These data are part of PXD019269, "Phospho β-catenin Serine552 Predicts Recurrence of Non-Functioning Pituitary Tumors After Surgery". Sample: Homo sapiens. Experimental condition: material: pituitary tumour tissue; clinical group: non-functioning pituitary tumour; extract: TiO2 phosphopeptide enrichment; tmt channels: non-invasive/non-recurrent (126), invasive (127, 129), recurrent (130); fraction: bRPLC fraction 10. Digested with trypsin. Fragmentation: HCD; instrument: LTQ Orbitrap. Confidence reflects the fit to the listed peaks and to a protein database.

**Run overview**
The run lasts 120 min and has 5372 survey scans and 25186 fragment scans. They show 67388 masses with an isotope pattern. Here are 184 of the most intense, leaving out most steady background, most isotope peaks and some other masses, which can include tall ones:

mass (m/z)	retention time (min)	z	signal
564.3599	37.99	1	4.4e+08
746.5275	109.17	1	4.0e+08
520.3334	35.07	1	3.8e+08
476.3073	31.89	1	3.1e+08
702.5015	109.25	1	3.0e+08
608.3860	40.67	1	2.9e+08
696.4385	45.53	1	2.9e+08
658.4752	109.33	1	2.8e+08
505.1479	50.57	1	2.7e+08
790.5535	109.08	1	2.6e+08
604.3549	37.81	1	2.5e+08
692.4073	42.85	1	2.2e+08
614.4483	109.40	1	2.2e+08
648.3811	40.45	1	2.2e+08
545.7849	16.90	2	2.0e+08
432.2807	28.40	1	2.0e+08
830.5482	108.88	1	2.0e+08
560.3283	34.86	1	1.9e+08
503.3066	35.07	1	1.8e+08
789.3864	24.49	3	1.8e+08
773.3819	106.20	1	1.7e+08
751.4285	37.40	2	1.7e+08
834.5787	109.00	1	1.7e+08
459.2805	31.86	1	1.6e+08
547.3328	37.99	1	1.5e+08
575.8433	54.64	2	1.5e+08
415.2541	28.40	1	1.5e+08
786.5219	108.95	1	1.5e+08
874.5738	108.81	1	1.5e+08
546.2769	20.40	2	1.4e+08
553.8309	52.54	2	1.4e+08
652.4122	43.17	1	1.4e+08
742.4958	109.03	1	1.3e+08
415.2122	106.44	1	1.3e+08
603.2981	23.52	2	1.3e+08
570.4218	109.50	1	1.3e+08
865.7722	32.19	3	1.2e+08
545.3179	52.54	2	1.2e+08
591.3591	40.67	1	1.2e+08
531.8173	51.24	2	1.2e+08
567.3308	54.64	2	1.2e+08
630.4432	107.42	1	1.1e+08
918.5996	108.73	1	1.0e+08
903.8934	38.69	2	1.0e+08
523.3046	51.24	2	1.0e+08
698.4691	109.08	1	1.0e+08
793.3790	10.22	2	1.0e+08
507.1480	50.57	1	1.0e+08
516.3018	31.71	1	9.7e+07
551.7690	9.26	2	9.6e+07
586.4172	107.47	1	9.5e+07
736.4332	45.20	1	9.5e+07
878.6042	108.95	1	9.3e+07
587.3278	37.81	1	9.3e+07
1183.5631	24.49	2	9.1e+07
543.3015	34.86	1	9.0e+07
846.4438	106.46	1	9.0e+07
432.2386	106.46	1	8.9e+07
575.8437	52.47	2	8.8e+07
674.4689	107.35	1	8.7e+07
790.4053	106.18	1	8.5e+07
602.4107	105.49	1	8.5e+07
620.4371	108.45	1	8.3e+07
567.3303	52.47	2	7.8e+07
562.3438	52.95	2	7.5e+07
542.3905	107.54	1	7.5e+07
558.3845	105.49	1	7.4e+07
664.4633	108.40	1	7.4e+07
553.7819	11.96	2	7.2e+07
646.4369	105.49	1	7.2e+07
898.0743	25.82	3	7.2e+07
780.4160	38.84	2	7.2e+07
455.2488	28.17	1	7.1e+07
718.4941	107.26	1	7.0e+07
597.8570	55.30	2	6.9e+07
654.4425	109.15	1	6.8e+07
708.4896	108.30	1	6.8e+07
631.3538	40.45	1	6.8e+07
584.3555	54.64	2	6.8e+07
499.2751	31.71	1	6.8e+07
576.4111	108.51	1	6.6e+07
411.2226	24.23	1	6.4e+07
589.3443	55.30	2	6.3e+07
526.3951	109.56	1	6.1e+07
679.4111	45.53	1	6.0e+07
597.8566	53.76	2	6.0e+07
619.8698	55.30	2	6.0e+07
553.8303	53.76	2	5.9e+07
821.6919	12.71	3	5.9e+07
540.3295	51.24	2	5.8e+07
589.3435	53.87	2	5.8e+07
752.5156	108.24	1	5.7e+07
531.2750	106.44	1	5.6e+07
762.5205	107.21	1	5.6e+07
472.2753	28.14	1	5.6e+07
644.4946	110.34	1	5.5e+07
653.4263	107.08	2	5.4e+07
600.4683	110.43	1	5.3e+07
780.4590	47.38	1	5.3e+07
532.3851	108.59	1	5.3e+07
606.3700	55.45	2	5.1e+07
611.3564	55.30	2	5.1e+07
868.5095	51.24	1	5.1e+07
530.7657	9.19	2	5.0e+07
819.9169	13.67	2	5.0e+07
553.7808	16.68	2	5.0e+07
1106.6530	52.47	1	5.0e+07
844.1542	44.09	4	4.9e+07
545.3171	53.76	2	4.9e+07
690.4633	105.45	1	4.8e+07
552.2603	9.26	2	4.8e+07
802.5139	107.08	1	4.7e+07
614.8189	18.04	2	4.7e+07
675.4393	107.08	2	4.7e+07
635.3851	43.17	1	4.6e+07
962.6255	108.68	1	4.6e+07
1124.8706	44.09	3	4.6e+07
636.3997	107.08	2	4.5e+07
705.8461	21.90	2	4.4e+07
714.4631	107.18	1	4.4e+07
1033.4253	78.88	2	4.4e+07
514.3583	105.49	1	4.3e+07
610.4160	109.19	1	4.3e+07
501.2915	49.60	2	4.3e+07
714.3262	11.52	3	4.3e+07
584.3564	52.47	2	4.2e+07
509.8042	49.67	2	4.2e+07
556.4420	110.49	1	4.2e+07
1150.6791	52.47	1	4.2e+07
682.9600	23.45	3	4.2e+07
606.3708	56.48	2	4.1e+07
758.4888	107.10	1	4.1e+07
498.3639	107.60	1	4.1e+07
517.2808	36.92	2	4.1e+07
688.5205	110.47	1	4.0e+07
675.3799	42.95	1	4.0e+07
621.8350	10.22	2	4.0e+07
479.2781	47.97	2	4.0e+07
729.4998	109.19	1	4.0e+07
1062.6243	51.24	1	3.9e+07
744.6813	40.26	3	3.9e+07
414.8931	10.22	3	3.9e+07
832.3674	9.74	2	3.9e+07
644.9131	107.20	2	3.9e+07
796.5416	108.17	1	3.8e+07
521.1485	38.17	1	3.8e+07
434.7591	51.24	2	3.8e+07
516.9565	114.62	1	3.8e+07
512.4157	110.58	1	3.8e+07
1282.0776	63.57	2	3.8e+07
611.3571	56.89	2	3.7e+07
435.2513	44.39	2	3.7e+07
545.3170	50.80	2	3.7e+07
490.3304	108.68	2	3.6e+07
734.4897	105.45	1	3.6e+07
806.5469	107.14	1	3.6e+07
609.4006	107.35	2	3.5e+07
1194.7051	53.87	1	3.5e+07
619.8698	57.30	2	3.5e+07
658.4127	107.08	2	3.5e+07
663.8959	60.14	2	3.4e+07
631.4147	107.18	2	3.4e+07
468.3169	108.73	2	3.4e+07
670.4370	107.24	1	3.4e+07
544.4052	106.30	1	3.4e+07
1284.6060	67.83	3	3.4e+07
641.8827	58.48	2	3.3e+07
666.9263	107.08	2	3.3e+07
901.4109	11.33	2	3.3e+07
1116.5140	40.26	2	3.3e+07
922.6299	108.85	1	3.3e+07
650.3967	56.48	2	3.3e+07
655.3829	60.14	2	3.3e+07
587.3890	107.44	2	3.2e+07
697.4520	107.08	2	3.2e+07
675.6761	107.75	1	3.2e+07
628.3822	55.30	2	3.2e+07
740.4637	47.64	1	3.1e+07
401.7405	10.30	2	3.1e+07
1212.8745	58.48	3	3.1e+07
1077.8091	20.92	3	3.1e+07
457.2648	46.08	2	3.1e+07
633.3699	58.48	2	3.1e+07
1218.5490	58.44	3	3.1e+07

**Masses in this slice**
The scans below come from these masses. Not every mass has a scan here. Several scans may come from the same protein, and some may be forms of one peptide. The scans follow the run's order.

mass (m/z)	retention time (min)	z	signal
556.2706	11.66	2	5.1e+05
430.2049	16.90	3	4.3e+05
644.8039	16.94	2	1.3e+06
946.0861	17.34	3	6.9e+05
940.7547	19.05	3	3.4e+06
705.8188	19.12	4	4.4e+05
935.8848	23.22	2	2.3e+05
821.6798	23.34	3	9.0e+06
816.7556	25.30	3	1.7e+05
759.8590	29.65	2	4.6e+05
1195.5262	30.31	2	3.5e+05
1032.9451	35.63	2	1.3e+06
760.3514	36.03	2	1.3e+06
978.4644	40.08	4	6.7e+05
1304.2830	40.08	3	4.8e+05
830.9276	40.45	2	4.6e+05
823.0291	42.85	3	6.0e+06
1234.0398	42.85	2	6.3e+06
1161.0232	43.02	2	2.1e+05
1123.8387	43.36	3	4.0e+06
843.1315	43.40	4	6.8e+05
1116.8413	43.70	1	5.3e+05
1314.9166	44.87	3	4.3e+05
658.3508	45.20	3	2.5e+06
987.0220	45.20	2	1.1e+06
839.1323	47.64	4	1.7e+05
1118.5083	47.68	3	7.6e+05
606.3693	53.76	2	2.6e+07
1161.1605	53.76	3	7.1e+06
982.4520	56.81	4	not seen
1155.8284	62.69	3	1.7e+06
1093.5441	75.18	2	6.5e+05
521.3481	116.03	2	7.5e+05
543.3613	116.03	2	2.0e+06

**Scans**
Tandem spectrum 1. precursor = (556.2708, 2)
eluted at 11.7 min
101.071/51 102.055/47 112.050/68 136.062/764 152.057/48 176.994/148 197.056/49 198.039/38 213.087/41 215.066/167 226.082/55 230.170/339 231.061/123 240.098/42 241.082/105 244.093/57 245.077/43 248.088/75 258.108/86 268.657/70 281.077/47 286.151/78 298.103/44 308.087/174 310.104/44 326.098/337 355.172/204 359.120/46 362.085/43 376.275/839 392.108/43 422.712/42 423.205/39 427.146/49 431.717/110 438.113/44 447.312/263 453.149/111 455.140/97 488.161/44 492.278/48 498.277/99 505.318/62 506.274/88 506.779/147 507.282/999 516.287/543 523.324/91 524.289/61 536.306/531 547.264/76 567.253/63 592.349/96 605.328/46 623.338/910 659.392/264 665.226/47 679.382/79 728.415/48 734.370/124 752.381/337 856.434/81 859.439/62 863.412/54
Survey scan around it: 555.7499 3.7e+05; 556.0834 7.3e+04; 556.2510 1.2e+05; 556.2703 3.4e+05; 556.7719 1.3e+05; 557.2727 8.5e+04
What it could be:
1. [+42.0106]-SRS[+79.9663]PDAK[+229.1629], 0.95
Source protein: CCR4-NOT transcription complex subunit 4 (CNOT4, O95628)
Ions assigned:
ion	m/z
y1	376.275
y2	447.312
y4	659.392
b2	286.151
b3	453.149
b5	665.226
y5-H3PO4	728.415
b3-H3PO4	355.172
b5-H3PO4	567.253
a1	102.055
prec-H3PO4++	507.282
prec-H2O++	547.264
tag ion	230.170

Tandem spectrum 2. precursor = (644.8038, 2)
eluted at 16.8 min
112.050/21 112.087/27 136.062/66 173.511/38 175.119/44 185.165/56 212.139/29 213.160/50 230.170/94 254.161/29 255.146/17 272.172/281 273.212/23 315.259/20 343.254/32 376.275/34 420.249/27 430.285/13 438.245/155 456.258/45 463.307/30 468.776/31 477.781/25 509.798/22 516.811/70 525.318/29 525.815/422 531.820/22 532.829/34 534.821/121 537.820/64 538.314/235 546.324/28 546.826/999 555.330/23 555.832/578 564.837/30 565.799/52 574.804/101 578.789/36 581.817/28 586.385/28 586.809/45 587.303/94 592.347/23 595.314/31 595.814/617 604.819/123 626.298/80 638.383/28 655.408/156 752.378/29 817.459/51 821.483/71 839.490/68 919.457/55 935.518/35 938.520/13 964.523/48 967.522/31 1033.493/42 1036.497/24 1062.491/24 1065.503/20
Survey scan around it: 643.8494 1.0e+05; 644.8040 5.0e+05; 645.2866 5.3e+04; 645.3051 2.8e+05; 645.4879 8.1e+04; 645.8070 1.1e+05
What it could be:
1. [+229.1629]-LSRS[+79.9663]PS[+79.9663]PR, 0.99
Source protein: Serine/arginine-rich splicing factor 11 (SRSF11, Q05519)
Ions assigned:
ion	m/z
y1	175.119
y2	272.172
b1	343.254
b2	430.285
b3	586.385
y2-H2O	254.161
y2-NH3	255.146
y4-H3PO4	438.245
b4-H3PO4	655.408
b6-H3PO4	919.457
a1	315.259
prec-H3PO4++	595.814
immonium R-NH3	112.087
tag ion	230.170

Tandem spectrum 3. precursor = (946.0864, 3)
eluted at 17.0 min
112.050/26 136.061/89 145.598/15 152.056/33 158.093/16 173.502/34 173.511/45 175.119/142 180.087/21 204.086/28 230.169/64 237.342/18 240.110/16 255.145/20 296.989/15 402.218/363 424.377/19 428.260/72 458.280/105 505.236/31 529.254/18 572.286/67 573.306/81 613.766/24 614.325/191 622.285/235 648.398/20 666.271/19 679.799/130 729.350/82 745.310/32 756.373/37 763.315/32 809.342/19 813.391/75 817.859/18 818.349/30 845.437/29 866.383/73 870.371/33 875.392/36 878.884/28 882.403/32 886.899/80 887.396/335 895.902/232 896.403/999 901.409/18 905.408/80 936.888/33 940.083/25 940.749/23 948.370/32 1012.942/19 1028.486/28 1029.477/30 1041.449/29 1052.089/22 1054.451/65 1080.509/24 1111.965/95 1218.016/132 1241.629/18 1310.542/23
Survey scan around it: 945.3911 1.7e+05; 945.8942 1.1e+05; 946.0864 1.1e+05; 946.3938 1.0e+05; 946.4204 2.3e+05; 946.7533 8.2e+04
What it could be:
1. [+229.1629]-GDP[+15.9949]GPSGPP[+15.9949]GP[+15.9949]P[+15.9949]GDDGERGDDGEVGPR, 0.65
Source protein: Collagen alpha-1(V) chain (COL5A1, P20908), if the peptide is right
Ions assigned:
ion	m/z
y1	175.119
y4	428.260
y6	614.325
y7	729.350
y10++	529.254
y12++	622.285
y13++	679.799
y25++	1218.016
b2	402.218
b4	572.286
b6	756.373
b7	813.391
b10	1080.509
b20++	1054.451
b21++	1111.965
y1-NH3	158.093
y2-NH3	255.145
y12-NH3++	613.766
prec-H2O+++	940.083
tag ion	230.169

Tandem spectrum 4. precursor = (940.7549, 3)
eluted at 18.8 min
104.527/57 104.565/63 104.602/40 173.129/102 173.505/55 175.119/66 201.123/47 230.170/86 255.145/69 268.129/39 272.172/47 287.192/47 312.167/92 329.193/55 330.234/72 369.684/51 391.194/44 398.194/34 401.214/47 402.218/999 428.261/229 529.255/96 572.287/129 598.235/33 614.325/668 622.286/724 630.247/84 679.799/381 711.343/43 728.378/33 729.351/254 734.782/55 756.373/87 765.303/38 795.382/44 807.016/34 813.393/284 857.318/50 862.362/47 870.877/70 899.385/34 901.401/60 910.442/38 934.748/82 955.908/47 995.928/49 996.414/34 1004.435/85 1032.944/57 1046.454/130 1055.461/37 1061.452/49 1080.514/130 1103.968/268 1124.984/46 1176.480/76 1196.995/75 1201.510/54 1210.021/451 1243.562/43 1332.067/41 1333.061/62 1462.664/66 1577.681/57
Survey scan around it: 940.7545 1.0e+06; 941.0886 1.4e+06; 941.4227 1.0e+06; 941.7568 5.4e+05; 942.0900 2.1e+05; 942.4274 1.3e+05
What it could be:
1. [+229.1629]-GDP[+15.9949]GPSGPP[+15.9949]GPP[+15.9949]GDDGERGDDGEVGPR, 0.70
Source protein: Collagen alpha-1(V) chain (COL5A1, P20908), if the peptide is right
Ions assigned:
ion	m/z
y1	175.119
y2	272.172
y3	329.193
y4	428.261
y6	614.325
y7	729.351
y9	901.401
y10++	529.255
y12	1243.562
y12++	622.286
y13++	679.799
y17++	870.877
y18++	899.385
y19++	955.908
y20++	1004.435
y21++	1032.944
y23++	1124.984
y25++	1210.021
y25+++	807.016
b1	287.192
b2	402.218
b4	572.287
b6	756.373
b7	813.393
b8	910.442
b10	1080.514
b14	1462.664
b15	1577.681
b20++	1046.454
b21++	1103.968
b23++	1196.995
y2-NH3	255.145
y3-NH3	312.167
y7-H2O	711.343
y17-NH3++	862.362
y20-NH3++	995.928
y25-NH3++	1201.510
b7-H2O	795.382
a6	728.378
prec-H2O+++	934.748
int. P[+15.9949]GP	268.129
tag ion	230.170

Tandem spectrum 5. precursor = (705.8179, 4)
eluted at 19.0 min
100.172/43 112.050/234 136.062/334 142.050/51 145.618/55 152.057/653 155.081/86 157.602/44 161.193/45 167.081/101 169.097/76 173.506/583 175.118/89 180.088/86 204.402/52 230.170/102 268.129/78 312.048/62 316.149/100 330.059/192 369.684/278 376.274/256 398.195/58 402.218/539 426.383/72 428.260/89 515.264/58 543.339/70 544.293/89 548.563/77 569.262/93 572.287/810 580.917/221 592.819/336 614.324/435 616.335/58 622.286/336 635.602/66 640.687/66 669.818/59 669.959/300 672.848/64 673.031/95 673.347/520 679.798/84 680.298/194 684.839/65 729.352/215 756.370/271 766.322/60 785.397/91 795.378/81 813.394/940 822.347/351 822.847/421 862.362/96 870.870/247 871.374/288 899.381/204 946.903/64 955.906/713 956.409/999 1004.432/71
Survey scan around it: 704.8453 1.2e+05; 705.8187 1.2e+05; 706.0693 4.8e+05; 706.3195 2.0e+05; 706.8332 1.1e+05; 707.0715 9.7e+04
What it could be:
1. [+229.1629]-GDP[+15.9949]GPSGPP[+15.9949]GPP[+15.9949]GDDGERGDDGEVGPR, 0.75
Source protein: Collagen alpha-1(V) chain (COL5A1, P20908), if the peptide is right
Ions assigned:
ion	m/z
y1	175.118
y4	428.260
y6	614.324
y7	729.352
y12++	622.286
y13++	679.798
y16++	822.347
y16+++	548.563
y17++	870.870
y17+++	580.917
y18++	899.381
y19++	955.906
y20++	1004.432
y20+++	669.959
b2	402.218
b3	515.264
b4	572.287
b6	756.370
b7	813.394
y17-NH3++	862.362
y19-H2O++	946.903
b7-H2O	795.378
a4	544.293
a7	785.397
int. GP	155.081
int. P[+15.9949]GP	268.129
tag ion	230.170
y16++ isotope	822.847
y17++ isotope	871.374
y19++ isotope	956.409

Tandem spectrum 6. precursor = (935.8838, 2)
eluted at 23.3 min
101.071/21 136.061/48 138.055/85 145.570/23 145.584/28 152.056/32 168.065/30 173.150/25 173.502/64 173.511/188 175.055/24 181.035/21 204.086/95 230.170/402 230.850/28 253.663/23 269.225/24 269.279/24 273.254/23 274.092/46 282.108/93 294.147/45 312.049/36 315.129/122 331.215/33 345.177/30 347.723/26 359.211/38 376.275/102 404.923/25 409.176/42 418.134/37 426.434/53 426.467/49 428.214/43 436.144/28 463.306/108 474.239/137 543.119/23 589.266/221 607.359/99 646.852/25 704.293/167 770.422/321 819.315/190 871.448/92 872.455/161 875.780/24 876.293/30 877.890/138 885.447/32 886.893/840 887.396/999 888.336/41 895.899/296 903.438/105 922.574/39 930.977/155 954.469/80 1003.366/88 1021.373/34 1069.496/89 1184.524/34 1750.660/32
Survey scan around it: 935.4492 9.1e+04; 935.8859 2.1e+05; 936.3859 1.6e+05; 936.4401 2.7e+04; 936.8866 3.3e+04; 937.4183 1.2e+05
What it could be:
1. [+229.1629]-EDDDDS[+79.9663]DYGSSK[+229.1629], 0.99
Source protein: Nuclear ubiquitous casein and cyclin-dependent kinase substrate 1 (NUCKS1, Q9H1E3)
Ions assigned:
ion	m/z
y1	376.275
y2	463.306
y4	607.359
y5	770.422
y6	885.447
b1	359.211
b2	474.239
b3	589.266
b4	704.293
b5	819.315
y7-H3PO4	954.469
y8-H3PO4	1069.496
y9-H3PO4	1184.524
b6-H3PO4	888.336
b7-H3PO4	1003.366
a1	331.215
prec-H3PO4++	886.893
tag ion	230.170
prec-H3PO4++ isotope	887.396

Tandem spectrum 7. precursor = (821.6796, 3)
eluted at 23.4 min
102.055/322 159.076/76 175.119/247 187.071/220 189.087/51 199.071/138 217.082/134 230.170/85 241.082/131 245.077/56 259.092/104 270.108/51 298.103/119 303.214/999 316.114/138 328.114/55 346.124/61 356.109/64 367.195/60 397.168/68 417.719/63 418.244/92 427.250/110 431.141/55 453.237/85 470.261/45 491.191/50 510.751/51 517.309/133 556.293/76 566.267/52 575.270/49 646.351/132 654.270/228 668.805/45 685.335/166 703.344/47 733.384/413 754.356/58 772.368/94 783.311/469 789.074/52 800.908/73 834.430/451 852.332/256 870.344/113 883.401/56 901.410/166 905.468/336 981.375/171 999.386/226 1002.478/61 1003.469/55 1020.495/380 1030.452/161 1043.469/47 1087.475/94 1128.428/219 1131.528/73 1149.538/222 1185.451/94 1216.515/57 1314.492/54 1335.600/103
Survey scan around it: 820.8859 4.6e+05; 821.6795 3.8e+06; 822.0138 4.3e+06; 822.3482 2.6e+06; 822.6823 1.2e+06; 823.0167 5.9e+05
What it could be:
1. [+229.1629]-S[+79.9663]EQDQAENEGEDSAVLM[+15.9949]ER as its M+1 isotope, 0.30
Source protein: Eukaryotic translation initiation factor 3 subunit C (EIF3C, Q99613) (or a close relative), if the peptide is right
Ions assigned:
ion	m/z
y1	175.119
b1	397.168
b3	654.270
b3-H3PO4	556.293
immonium E	102.055
tag ion	230.170

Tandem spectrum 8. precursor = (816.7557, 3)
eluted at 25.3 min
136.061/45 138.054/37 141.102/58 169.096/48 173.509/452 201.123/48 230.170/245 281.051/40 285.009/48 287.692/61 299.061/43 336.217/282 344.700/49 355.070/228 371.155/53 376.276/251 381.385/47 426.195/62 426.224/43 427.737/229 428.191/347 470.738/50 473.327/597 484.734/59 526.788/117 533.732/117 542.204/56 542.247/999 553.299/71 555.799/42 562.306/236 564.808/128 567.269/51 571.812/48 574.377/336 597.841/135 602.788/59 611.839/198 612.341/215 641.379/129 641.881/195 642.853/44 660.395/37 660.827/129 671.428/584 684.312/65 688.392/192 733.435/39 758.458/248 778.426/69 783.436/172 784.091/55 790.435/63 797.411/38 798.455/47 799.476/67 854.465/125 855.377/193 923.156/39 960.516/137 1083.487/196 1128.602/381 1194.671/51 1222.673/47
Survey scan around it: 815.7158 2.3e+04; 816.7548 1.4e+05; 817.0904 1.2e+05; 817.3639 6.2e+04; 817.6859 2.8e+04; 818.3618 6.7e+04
What it could be:
1. [+229.1629]-RSSQPS[+79.9663]PTAVPASDSPPTK[+229.1629], 0.98
Source protein: MAP7 domain-containing protein 1 (MAP7D1, Q3KQU3)
Ions assigned:
ion	m/z
y1	376.276
y3	574.377
y3++	287.692
y4	671.428
y4++	336.217
y5	758.458
y7	960.516
y9	1128.602
y9++	564.808
b4	688.392
b4++	344.700
b10++	660.827
y9-H2O++	555.799
b6-H3PO4	854.465
b6-H3PO4++	427.737
b8-H3PO4++	526.788
b9-H3PO4++	562.306
b10-H3PO4	1222.673
b10-H3PO4++	611.839
a4	660.395
prec-H3PO4+++	784.091
int. PA-CO	141.102
int. PA	169.096
int. PASD	371.155
tag ion	230.170
b10-H3PO4++ isotope	612.341

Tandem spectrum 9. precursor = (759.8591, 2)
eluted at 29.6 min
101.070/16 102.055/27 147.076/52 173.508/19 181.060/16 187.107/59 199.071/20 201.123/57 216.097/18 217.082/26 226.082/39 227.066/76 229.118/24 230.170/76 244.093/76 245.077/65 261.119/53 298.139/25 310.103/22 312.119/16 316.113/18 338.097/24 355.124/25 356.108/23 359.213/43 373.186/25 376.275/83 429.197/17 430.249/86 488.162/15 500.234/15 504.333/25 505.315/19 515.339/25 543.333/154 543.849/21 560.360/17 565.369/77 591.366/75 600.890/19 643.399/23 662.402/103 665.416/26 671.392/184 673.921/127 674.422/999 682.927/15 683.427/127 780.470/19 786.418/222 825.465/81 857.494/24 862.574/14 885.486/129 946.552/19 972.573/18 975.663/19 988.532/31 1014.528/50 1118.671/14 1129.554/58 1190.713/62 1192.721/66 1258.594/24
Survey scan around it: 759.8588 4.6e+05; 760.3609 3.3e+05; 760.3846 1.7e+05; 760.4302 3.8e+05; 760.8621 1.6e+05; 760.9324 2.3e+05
What it could be:
1. [+229.1629]-EALQDVEDENQ, 0.99
Source protein: 14-3-3 protein epsilon (YWHAE, P62258)
Ions assigned:
ion	m/z
y1	147.076
y2	261.119
b1	359.213
b2	430.249
b3	543.333
b4	671.392
b5	786.418
b6	885.486
b7	1014.528
b8	1129.554
b9	1258.594
y2-NH3	244.093
y4-NH3	488.162
a3	515.339
a4	643.399
a6	857.494
immonium Q	101.070
immonium E	102.055
tag ion	230.170

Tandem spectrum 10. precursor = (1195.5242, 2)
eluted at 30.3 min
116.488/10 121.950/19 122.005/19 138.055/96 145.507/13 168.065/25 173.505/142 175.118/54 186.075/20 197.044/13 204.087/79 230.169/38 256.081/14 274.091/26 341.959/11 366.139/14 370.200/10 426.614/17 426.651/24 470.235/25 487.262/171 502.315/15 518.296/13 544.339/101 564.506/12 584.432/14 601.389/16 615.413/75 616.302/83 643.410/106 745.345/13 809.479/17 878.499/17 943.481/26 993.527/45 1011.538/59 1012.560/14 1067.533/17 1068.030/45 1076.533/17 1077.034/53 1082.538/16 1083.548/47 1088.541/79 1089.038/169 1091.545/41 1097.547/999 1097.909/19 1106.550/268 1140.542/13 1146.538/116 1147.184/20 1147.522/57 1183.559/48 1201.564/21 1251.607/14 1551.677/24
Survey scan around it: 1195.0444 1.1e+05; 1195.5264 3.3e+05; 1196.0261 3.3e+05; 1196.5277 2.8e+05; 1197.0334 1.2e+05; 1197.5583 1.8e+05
What it could be:
1. [+229.1629]-ASRVPS[+79.9663]S[+79.9663]DEEVVEEPQSR, 0.98
Source protein: 182 kDa tankyrase-1-binding protein (TNKS1BP1, Q9C0C2)
Ions assigned:
ion	m/z
y1	175.118
y4	487.262
y5	616.302
y6	745.345
y8	943.481
y10	1201.564
b3	544.339
b4	643.410
y4-NH3	470.235
y10-H2O	1183.559
b6-H3PO4	809.479
a4	615.413
prec-H3PO4++	1146.538
tag ion	230.169

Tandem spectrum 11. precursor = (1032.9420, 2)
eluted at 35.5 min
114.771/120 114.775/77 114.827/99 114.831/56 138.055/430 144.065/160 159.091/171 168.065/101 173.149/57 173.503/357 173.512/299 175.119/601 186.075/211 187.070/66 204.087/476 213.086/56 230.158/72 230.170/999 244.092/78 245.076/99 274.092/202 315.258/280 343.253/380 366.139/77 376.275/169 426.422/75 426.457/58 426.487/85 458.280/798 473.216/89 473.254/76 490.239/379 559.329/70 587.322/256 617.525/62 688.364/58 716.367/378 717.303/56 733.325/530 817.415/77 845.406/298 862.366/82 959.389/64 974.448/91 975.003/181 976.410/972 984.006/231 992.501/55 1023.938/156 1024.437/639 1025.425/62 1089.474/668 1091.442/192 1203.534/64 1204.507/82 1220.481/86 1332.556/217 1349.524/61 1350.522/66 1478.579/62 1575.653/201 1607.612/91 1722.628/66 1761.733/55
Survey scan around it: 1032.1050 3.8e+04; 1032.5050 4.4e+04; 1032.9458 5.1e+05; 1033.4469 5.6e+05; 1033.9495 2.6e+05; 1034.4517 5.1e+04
What it could be:
1. [+229.1629]-LDEEEEDNEGGEWER, 0.99
Source protein: Eukaryotic translation initiation factor 3 subunit C (EIF3C, Q99613)
Ions assigned:
ion	m/z
y1	175.119
y3	490.239
y6	733.325
y7	862.366
y8	976.410
y9	1091.442
y10	1220.481
y11	1349.524
y12	1478.579
y13	1607.612
y14	1722.628
b1	343.253
b2	458.280
b3	587.322
b4	716.367
b5	845.406
b6	974.448
b7	1089.474
b9	1332.556
b12	1575.653
b13	1761.733
y3-NH3	473.216
y8-NH3	959.389
a1	315.258
a3	559.329
a5	817.415
prec-H2O++	1023.938
prec-NH3++	1024.437
int. EG	187.070
int. NE	244.092
int. DE	245.076
immonium W	159.091
tag ion	230.170
y11 isotope	1350.522

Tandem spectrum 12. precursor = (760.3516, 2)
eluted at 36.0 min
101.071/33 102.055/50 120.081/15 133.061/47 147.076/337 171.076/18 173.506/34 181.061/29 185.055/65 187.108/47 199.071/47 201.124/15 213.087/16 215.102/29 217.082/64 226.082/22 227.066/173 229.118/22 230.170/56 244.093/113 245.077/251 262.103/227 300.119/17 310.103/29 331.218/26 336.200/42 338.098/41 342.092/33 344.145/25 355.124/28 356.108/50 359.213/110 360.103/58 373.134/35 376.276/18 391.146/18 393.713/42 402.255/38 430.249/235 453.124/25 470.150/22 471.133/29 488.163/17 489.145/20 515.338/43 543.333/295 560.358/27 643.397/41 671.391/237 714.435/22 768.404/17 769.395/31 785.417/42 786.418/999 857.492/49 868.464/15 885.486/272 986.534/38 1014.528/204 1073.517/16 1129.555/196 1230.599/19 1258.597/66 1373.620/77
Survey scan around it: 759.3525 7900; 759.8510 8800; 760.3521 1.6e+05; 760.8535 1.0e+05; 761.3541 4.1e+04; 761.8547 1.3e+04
Against scan 9, this peptide measures about 0.98 Da heavier. The peaks in common include scan 9's b3, b4, b5, b6, b7, b8, b9 and y1. Shifted by that mass: scan 9's y2 to 262.103.
What it could be:
1. [+229.1629]-EALQDVEDEN[+0.9840]Q, 0.99
Source protein: 14-3-3 protein epsilon (YWHAE, P62258)
Ions assigned:
ion	m/z
y1	147.076
y2	262.103
y3	391.146
b1	359.213
b2	430.249
b3	543.333
b4	671.391
b5	786.418
b6	885.486
b7	1014.528
b8	1129.555
b9	1258.597
b10	1373.620
y2-H2O	244.093
y2-NH3	245.077
y3-H2O	373.134
y4-H2O	488.163
y4-NH3	489.145
b5-H2O	768.404
b5-NH3	769.395
b6-NH3	868.464
a1	331.218
a2	402.255
a3	515.338
a4	643.397
a6	857.492
a7	986.534
a9	1230.599
int. DV-CO	187.108
int. VE-CO	201.124
int. DV	215.102
int. VE	229.118
int. DEN[+0.9840]-H2O	342.092
int. DVE	344.145
int. DEN[+0.9840]	360.103
immonium Q	101.071
immonium E	102.055
tag ion	230.170

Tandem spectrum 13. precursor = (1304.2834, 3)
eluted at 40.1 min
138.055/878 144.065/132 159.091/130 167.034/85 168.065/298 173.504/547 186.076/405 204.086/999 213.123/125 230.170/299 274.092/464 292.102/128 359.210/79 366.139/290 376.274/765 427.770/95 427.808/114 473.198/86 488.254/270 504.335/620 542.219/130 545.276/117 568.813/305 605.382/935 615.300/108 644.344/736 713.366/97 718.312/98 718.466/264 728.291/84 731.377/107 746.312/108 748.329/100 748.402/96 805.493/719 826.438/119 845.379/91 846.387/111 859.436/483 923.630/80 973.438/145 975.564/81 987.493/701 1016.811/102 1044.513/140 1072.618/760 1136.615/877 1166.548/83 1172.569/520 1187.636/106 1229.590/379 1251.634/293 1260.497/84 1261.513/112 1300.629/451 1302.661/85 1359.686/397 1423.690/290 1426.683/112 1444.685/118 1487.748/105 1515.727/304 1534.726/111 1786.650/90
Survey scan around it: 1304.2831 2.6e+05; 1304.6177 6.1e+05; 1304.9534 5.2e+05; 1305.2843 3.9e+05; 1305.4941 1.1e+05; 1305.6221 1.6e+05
What it could be:
1. [+229.1629]-EEGVSQQGQGAGSAPSGSGSSWVQGDDPSM[+15.9949]SLTQK[+229.1629], 0.99
Source protein: 182 kDa tankyrase-1-binding protein (TNKS1BP1, Q9C0C2)
Ions assigned:
ion	m/z
y1	376.274
y2	504.335
y3	605.382
y4	718.466
y5	805.493
y8	1136.615
y8++	568.813
y9	1251.634
y11	1423.690
b1	359.210
b2	488.254
b3	545.276
b4	644.344
b5	731.377
b6	859.436
b7	987.493
b8	1044.513
b9	1172.569
b10	1229.590
b11	1300.629
b13	1444.685
b14	1515.727
y7-CH4SO	975.564
y8-CH4SO	1072.618
y9-CH4SO	1187.636
y11-CH4SO	1359.686
y12-CH4SO	1487.748
y12-NH3	1534.726
b5-H2O	713.366
b13-H2O	1426.683
int. PSGSGS	473.198
immonium W	159.091
tag ion	230.170

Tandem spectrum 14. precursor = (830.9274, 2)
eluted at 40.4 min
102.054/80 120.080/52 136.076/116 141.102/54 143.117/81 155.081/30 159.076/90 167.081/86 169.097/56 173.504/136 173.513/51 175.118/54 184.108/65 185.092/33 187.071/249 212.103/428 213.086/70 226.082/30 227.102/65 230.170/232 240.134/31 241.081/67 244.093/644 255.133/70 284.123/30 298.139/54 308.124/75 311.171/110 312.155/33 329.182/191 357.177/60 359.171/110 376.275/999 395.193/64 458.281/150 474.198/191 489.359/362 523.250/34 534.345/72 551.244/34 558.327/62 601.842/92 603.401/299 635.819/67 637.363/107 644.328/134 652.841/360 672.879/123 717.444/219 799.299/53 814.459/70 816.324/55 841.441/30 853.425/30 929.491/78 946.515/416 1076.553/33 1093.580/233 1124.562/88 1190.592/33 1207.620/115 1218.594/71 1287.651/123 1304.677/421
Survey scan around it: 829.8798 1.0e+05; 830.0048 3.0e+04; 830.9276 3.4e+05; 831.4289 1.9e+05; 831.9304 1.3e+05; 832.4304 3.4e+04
What it could be:
1. GEGLPNFDNNNIK[+229.1629], 0.99
Source protein: DnaJ homolog subfamily B member 11 (DNAJB11, Q9UBS4)
Ions assigned:
ion	m/z
y1	376.275
y2	489.359
y3	603.401
y4	717.444
y6	946.515
y7	1093.580
y8	1207.620
y9	1304.677
y9++	652.841
b2	187.071
b3	244.093
b4	357.177
y5-NH3	814.459
y6-NH3	929.491
y7-NH3	1076.553
y8-NH3	1190.592
y9-NH3	1287.651
y9-NH3++	644.328
b3-H2O	226.082
b6-NH3	551.244
a2	159.076
a4	329.182
int. PN-CO	184.108
int. PN	212.103
int. PNF	359.171
int. PNFD	474.198
immonium E	102.054
immonium F	120.080
tag ion	230.170

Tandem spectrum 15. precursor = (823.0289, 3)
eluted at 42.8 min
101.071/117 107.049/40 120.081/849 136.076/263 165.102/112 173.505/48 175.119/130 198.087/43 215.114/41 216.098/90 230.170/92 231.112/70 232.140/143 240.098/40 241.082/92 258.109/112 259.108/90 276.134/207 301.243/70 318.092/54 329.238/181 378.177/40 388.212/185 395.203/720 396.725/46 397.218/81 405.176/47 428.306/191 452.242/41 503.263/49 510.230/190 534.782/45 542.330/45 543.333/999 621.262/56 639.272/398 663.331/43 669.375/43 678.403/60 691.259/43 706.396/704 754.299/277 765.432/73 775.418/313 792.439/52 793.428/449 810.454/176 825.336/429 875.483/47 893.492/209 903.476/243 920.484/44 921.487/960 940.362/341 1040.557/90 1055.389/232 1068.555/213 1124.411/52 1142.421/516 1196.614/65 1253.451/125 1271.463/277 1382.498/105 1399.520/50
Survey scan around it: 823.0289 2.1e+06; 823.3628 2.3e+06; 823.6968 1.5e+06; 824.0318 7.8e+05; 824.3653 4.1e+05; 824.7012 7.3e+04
What it could be:
1. [+229.1629]-VVDYSQFQESDDADEDYGR, 0.99
Source protein: Nuclear ubiquitous casein and cyclin-dependent kinase substrate 1 (NUCKS1, Q9H1E3)
Ions assigned:
ion	m/z
y1	175.119
y2	232.140
y3	395.203
y4	510.230
y5	639.272
y6	754.299
y7	825.336
y8	940.362
y9	1055.389
y10	1142.421
y11	1271.463
y12	1399.520
b1	329.238
b2	428.306
b3	543.333
b4	706.396
b5	793.428
b6	921.487
b7	1068.555
b8	1196.614
y2-NH3	215.114
y3-NH3	378.177
y5-H2O	621.262
y10-H2O	1124.411
y11-H2O	1253.451
y12-NH3	1382.498
y12-H2O++	691.259
b5-H2O	775.418
b6-H2O	903.476
a1	301.243
a4	678.403
a5	765.432
a6	893.492
a7	1040.557
int. SQ-H2O	198.087
int. SQ	216.098
int. QE-H2O	240.098
int. QE	258.109
int. QF	276.134
int. SDD	318.092
int. FQE	405.176
immonium Q	101.071
immonium F	120.081
immonium Y	136.076
tag ion	230.170

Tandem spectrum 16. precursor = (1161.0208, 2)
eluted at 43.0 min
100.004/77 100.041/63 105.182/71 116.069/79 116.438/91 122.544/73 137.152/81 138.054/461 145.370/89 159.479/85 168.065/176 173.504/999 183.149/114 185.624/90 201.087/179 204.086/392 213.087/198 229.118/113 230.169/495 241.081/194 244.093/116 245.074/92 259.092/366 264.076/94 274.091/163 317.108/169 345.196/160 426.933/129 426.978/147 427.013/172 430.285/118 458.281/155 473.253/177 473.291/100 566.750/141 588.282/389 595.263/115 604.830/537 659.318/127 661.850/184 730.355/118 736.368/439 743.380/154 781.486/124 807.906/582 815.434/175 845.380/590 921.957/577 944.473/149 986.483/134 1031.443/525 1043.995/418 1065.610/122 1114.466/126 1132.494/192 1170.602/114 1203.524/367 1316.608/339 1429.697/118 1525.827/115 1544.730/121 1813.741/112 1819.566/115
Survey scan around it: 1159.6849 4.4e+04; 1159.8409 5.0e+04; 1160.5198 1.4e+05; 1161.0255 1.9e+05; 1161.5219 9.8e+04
What it could be:
1. [+229.1629]-LDEEEEDN[+0.9840]EGGEWERVR, 0.30
Source protein: Eukaryotic translation initiation factor 3 subunit C (EIF3C, Q99613), if the peptide is right
Ions assigned:
ion	m/z
y3	430.285
b2	458.281
tag ion	230.169

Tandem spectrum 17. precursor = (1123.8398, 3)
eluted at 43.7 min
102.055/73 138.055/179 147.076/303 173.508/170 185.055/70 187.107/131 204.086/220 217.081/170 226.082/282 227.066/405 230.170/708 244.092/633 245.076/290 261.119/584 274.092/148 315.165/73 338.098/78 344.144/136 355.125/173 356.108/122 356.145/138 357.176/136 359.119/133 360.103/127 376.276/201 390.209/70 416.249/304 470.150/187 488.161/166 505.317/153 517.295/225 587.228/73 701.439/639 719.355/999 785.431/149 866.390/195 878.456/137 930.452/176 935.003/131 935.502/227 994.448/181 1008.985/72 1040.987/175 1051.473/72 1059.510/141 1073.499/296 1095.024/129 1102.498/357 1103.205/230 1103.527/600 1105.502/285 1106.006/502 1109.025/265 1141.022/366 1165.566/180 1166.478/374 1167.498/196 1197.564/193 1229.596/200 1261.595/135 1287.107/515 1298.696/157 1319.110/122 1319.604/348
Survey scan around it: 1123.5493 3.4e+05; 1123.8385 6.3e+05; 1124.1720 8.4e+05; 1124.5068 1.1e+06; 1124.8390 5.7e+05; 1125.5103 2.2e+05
What it could be:
1. [+229.1629]-WTSDM[+15.9949]QGDGEEQNK[+229.1629]EALQDVEDENQ, 0.99
Source protein: 14-3-3 protein epsilon (YWHAE, P62258)
Ions assigned:
ion	m/z
y1	147.076
y2	261.119
b1	416.249
b2	517.295
b4	719.355
b5	866.390
b6	994.448
b7	1051.473
b14++	1040.987
b15++	1105.502
b16++	1141.022
b17++	1197.564
b18++	1261.595
b19++	1319.110
y2-NH3	244.092
y4-NH3	488.161
b6-CH4SO	930.452
b8-CH4SO	1102.498
int. DVE	344.144
int. LQD	357.176
int. DEN	359.119
immonium E	102.055
tag ion	230.170
b15++ isotope	1106.006
b19++ isotope	1319.604

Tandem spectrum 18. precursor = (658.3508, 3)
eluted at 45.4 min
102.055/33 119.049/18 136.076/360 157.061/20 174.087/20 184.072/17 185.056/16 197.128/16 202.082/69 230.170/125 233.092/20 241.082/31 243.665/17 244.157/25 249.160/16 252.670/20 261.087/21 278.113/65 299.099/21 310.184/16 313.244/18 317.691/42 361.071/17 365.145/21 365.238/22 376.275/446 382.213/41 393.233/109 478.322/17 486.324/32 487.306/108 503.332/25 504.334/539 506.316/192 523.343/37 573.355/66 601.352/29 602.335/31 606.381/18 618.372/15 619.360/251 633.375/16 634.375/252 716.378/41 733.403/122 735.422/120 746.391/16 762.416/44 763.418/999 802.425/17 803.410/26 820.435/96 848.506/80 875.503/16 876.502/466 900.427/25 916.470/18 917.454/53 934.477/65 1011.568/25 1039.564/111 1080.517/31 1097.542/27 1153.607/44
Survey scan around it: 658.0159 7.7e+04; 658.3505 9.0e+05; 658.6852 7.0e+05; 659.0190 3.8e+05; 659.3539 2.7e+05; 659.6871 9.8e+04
What it could be:
1. [+229.1629]-YLQEIYNSNN[+0.9840]QK[+229.1629], 0.99
Source protein: Fibrinogen gamma chain (FGG, P02679)
Ions assigned:
ion	m/z
y1	376.275
y2	504.334
y2++	252.670
y3	619.360
y3++	310.184
y4	733.403
y5	820.435
y6	934.477
y7	1097.542
b1	393.233
b2	506.316
b3	634.375
b4	763.418
b5	876.502
b6	1039.564
b7	1153.607
y2-H2O	486.324
y2-NH3	487.306
y2-NH3++	244.157
y3-H2O	601.352
y3-NH3	602.335
y4-NH3	716.378
y5-H2O	802.425
y5-NH3	803.410
y6-H2O	916.470
y6-NH3	917.454
y7-NH3	1080.517
b4-NH3	746.391
a1	365.238
a2	478.322
a3	606.381
a4	735.422
a5	848.506
a6	1011.568
int. NS-CO	174.087
int. NS-H2O	184.072
int. NS	202.082
int. YN	278.113
int. YNS	365.145
immonium E	102.055
immonium Y	136.076
tag ion	230.170

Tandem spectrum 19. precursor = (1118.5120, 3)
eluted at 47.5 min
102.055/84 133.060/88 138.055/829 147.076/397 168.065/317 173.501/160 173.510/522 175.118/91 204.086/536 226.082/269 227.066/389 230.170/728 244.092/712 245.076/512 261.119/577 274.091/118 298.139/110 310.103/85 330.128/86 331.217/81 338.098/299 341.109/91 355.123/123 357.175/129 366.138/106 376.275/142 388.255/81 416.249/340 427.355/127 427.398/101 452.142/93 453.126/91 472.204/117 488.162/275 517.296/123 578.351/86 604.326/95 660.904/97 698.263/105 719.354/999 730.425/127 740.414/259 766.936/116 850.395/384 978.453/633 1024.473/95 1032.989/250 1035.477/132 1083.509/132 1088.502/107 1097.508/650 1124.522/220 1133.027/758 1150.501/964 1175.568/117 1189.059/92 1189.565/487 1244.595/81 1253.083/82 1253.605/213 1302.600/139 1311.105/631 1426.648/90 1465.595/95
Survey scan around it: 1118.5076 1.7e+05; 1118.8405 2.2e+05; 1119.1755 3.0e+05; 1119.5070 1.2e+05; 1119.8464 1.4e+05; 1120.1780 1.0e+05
Against scan 17, this peptide measures about 15.98 Da lighter. Shared peaks include that scan's b1, b2, b4, y1 and y2. Shifted by that mass, divided by the ion's charge: scan 17's b5 to 850.395, b6 to 978.453, b7 to 1035.477, b14++ to 1032.989, b15++ to 1097.508.
What it could be:
1. [+229.1629]-WTSDMQGDGEEQNK[+229.1629]EALQDVEDENQ, 0.99
Source protein: 14-3-3 protein epsilon (YWHAE, P62258)
Ions assigned:
ion	m/z
y1	147.076
y2	261.119
b1	416.249
b2	517.296
b3	604.326
b4	719.354
b5	850.395
b6	978.453
b7	1035.477
b8	1150.501
b11	1465.595
b14++	1032.989
b15++	1097.508
b16++	1133.027
b17++	1189.565
b18++	1253.605
b19++	1311.105
y2-NH3	244.092
y4-NH3	488.162
b14-NH3++	1024.473
b15-H2O++	1088.502
b16-NH3++	1124.522
b18-H2O++	1244.595
b19-NH3++	1302.600
a1	388.255
int. ED-H2O	227.066
int. ED	245.076
int. LQD	357.175
int. QDVE	472.204
immonium E	102.055
tag ion	230.170

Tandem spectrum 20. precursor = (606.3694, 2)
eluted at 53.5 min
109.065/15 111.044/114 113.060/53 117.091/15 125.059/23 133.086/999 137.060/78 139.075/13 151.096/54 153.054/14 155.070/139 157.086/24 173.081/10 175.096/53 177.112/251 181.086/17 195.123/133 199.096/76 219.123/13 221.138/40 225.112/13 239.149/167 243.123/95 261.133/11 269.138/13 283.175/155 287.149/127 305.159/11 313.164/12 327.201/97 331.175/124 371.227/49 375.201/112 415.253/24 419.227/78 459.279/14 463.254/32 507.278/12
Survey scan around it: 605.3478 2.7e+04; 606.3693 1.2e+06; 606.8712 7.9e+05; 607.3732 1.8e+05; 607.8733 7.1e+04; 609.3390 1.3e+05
What it could be: no reliable match

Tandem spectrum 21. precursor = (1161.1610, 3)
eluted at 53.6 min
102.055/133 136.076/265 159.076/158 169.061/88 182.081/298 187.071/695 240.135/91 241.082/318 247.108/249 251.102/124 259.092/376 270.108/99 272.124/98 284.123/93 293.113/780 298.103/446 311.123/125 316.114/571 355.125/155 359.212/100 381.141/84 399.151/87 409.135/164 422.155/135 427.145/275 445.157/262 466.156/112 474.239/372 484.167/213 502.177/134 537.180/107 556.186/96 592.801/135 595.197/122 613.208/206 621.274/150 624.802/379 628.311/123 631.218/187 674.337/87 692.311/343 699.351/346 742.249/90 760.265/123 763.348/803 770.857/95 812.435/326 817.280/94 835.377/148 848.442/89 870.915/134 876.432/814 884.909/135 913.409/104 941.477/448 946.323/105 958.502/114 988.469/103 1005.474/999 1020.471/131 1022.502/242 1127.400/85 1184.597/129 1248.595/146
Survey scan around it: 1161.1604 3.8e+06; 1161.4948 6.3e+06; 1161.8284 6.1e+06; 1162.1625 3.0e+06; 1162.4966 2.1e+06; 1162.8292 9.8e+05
What it could be:
1. EDM[+15.9949]AALEK[+229.1629]DYEEVGVDSVEGEGEEEGEEY, 0.85
2. EDAM[+15.9949]ALEK[+229.1629]DYEEVGVDSVEGEGEEEGEEY, 0.05
The peaks leave doubt about the order of one residue pair.
Source protein: Tubulin alpha-1A chain (TUBA1A, Q71U36) (or a close relative)
Ions assigned for the first candidate:
ion	m/z
y1	182.081
y2	311.123
y10	1127.400
b9	1248.595
b9++	624.802
b11++	770.857
b12++	835.377
b13++	884.909
b16++	1020.471
y2-H2O	293.113
y3-H2O	422.155
b4-CH4SO	399.151
b9-CH4SO	1184.597
a1	102.055
immonium Y	136.076

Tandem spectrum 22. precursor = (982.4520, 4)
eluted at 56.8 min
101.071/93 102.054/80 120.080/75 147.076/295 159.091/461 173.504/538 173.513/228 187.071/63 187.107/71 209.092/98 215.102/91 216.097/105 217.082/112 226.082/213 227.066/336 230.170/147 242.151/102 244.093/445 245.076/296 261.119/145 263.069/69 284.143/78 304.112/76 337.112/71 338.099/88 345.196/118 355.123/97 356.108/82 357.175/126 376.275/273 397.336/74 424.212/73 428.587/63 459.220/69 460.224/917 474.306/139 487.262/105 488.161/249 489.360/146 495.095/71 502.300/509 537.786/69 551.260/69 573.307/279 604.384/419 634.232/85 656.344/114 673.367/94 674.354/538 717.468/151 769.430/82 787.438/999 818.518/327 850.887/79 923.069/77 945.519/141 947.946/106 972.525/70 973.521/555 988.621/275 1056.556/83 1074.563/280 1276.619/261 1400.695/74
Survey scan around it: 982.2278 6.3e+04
Against scan 17, this peptide measures about 557.28 Da heavier. Shared peaks include that scan's y1 and y2. Moved by the same mass: scan 17's b1 to 973.521 (b6 here), b2 to 1074.563 (b7 here), b4 to 1276.619 (b9 here).
What it could be:
1. [+229.1629]-DN[+0.9840]LTLWTSDM[+15.9949]QGDGEEQNK[+229.1629]EALQDVEDENQ, 0.90
Source protein: 14-3-3 protein epsilon (YWHAE, P62258)
Ions assigned:
ion	m/z
y1	147.076
y2	261.119
y5	634.232
b1	345.196
b2	460.224
b3	573.307
b4	674.354
b5	787.438
b6	973.521
b7	1074.563
b9	1276.619
y2-NH3	244.093
y4-NH3	488.161
b4-H2O	656.344
b5-H2O	769.430
b7-H2O	1056.556
a6	945.519
int. GE	187.071
int. DV-CO	187.107
int. DV	215.102
int. ED-CO	217.082
int. ED-H2O	227.066
int. LQ	242.151
int. ED	245.076
int. DM[+15.9949]	263.069
int. TSD	304.112
int. LQD	357.175
immonium Q	101.071
immonium E	102.054
immonium W	159.091
tag ion	230.170

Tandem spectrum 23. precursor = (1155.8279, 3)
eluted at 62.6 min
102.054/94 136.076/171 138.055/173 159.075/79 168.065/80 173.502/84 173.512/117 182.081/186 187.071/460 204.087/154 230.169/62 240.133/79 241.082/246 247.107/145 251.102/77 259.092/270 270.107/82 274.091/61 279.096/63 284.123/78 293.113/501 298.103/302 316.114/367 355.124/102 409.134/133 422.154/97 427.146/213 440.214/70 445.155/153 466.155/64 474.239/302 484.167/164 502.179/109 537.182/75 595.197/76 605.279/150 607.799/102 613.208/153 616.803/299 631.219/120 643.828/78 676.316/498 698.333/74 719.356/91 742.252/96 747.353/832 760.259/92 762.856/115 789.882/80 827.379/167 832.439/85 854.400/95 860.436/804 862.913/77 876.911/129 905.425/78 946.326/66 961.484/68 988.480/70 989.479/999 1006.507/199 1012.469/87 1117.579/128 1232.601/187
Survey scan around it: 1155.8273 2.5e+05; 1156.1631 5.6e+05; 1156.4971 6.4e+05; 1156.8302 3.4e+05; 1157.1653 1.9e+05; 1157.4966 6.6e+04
Relative to scan 21, the neutral mass is about 16.00 Da lighter. Shared peaks include that scan's y1. Shifted by that mass, divided by the ion's charge: scan 21's b9 to 1232.601, b9++ to 616.803, b11++ to 762.856, b12++ to 827.379, b13++ to 876.911.
What it could be:
1. EDMAALEK[+229.1629]DYEEVGVDSVEGEGEEEGEEY, 0.80
2. EDAMALEK[+229.1629]DYEEVGVDSVEGEGEEEGEEY, 0.10
The peaks leave doubt about the order of one residue pair.
Source protein: Tubulin alpha-1A chain (TUBA1A, Q71U36) (or a close relative), if the peptide is right
Ions assigned for the first candidate:
ion	m/z
y1	182.081
b8	1117.579
b9	1232.601
b9++	616.803
b10++	698.333
b11++	762.856
b12++	827.379
b13++	876.911
b14++	905.425
b16++	1012.469
y2-H2O	293.113
y3-H2O	422.154
b9-H2O++	607.799
a1	102.054
int. EGE-H2O	298.103
int. EGE	316.114
int. EGEE	445.155
int. DYEE	537.182
immonium Y	136.076
tag ion	230.169

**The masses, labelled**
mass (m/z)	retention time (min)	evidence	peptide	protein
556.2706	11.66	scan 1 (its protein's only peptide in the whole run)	[+42.0106]-SRS[+79.9663]PDAK[+229.1629]	CNOT4 (rests on one peptide)
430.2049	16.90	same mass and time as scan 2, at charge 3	[+229.1629]-LSRS[+79.9663]PS[+79.9663]PR	SRSF11
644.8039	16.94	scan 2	[+229.1629]-LSRS[+79.9663]PS[+79.9663]PR	SRSF11
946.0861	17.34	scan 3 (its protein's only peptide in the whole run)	[+229.1629]-GDP[+15.9949]GPSGPP[+15.9949]GP[+15.9949]P[+15.9949]GDDGERGDDGEVGPR (uncertain)	COL5A1, if the peptide is right (rests on one peptide)
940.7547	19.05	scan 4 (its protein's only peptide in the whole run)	[+229.1629]-GDP[+15.9949]GPSGPP[+15.9949]GPP[+15.9949]GDDGERGDDGEVGPR (uncertain)	COL5A1, if the peptide is right (rests on one peptide)
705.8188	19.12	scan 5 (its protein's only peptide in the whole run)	[+229.1629]-GDP[+15.9949]GPSGPP[+15.9949]GPP[+15.9949]GDDGERGDDGEVGPR (uncertain)	COL5A1, if the peptide is right (rests on one peptide)
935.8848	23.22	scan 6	[+229.1629]-EDDDDS[+79.9663]DYGSSK[+229.1629]	NUCKS1
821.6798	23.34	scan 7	[+229.1629]-S[+79.9663]EQDQAENEGEDSAVLM[+15.9949]ER as its M+1 isotope (only a guess)	EIF3C (or a close relative), if the peptide is right
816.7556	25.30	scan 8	[+229.1629]-RSSQPS[+79.9663]PTAVPASDSPPTK[+229.1629]	MAP7D1
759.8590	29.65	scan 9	[+229.1629]-EALQDVEDENQ	YWHAE
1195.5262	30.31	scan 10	[+229.1629]-ASRVPS[+79.9663]S[+79.9663]DEEVVEEPQSR	TNKS1BP1
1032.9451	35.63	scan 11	[+229.1629]-LDEEEEDNEGGEWER	EIF3C
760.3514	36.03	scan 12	[+229.1629]-EALQDVEDEN[+0.9840]Q	YWHAE
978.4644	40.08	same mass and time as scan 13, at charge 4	[+229.1629]-EEGVSQQGQGAGSAPSGSGSSWVQGDDPSM[+15.9949]SLTQK[+229.1629]	TNKS1BP1
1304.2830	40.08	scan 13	[+229.1629]-EEGVSQQGQGAGSAPSGSGSSWVQGDDPSM[+15.9949]SLTQK[+229.1629]	TNKS1BP1
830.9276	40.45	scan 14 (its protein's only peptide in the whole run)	GEGLPNFDNNNIK[+229.1629]	DNAJB11 (rests on one peptide)
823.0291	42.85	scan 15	[+229.1629]-VVDYSQFQESDDADEDYGR	NUCKS1
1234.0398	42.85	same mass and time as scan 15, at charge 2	[+229.1629]-VVDYSQFQESDDADEDYGR	NUCKS1
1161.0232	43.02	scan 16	[+229.1629]-LDEEEEDN[+0.9840]EGGEWERVR (only a guess)	EIF3C, if the peptide is right
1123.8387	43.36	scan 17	[+229.1629]-WTSDM[+15.9949]QGDGEEQNK[+229.1629]EALQDVEDENQ	YWHAE
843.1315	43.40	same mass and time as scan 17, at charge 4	[+229.1629]-WTSDM[+15.9949]QGDGEEQNK[+229.1629]EALQDVEDENQ	YWHAE
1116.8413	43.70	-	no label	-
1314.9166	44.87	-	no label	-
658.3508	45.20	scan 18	[+229.1629]-YLQEIYNSNN[+0.9840]QK[+229.1629]	FGG
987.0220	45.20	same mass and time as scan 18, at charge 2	[+229.1629]-YLQEIYNSNN[+0.9840]QK[+229.1629]	FGG
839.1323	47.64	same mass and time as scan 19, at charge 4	[+229.1629]-WTSDMQGDGEEQNK[+229.1629]EALQDVEDENQ	YWHAE
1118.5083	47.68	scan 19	[+229.1629]-WTSDMQGDGEEQNK[+229.1629]EALQDVEDENQ	YWHAE
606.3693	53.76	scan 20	probably an ethoxylated polymer, in a series with steps of C2H4O	-
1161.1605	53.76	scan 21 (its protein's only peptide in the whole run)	EDM[+15.9949]AALEK[+229.1629]DYEEVGVDSVEGEGEEEGEEY	TUBA1A (or a close relative) (rests on one peptide)
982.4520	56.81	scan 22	[+229.1629]-DN[+0.9840]LTLWTSDM[+15.9949]QGDGEEQNK[+229.1629]EALQDVEDENQ	YWHAE
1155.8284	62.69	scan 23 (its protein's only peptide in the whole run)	EDMAALEK[+229.1629]DYEEVGVDSVEGEGEEEGEEY (uncertain)	TUBA1A (or a close relative), if the peptide is right (rests on one peptide)
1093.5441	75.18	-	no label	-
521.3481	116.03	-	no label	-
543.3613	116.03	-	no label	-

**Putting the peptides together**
- Scans 6 and 15: 2 peptides of Nuclear ubiquitous casein and cyclin-dependent kinase substrate 1 (NUCKS1, Q9H1E3). These scans cover residues 10-28 and 139-150 of its 243 residues.
- Scans 9, 12, 17, 19 and 22: 3 peptides of 14-3-3 protein epsilon (YWHAE, P62258). These scans cover residues 226-255 of its 255 residues.
- Scans 10 and 13: 2 peptides of 182 kDa tankyrase-1-binding protein (TNKS1BP1, Q9C0C2). These scans cover residues 521-555 and 1615-1632 of its 1729 residues.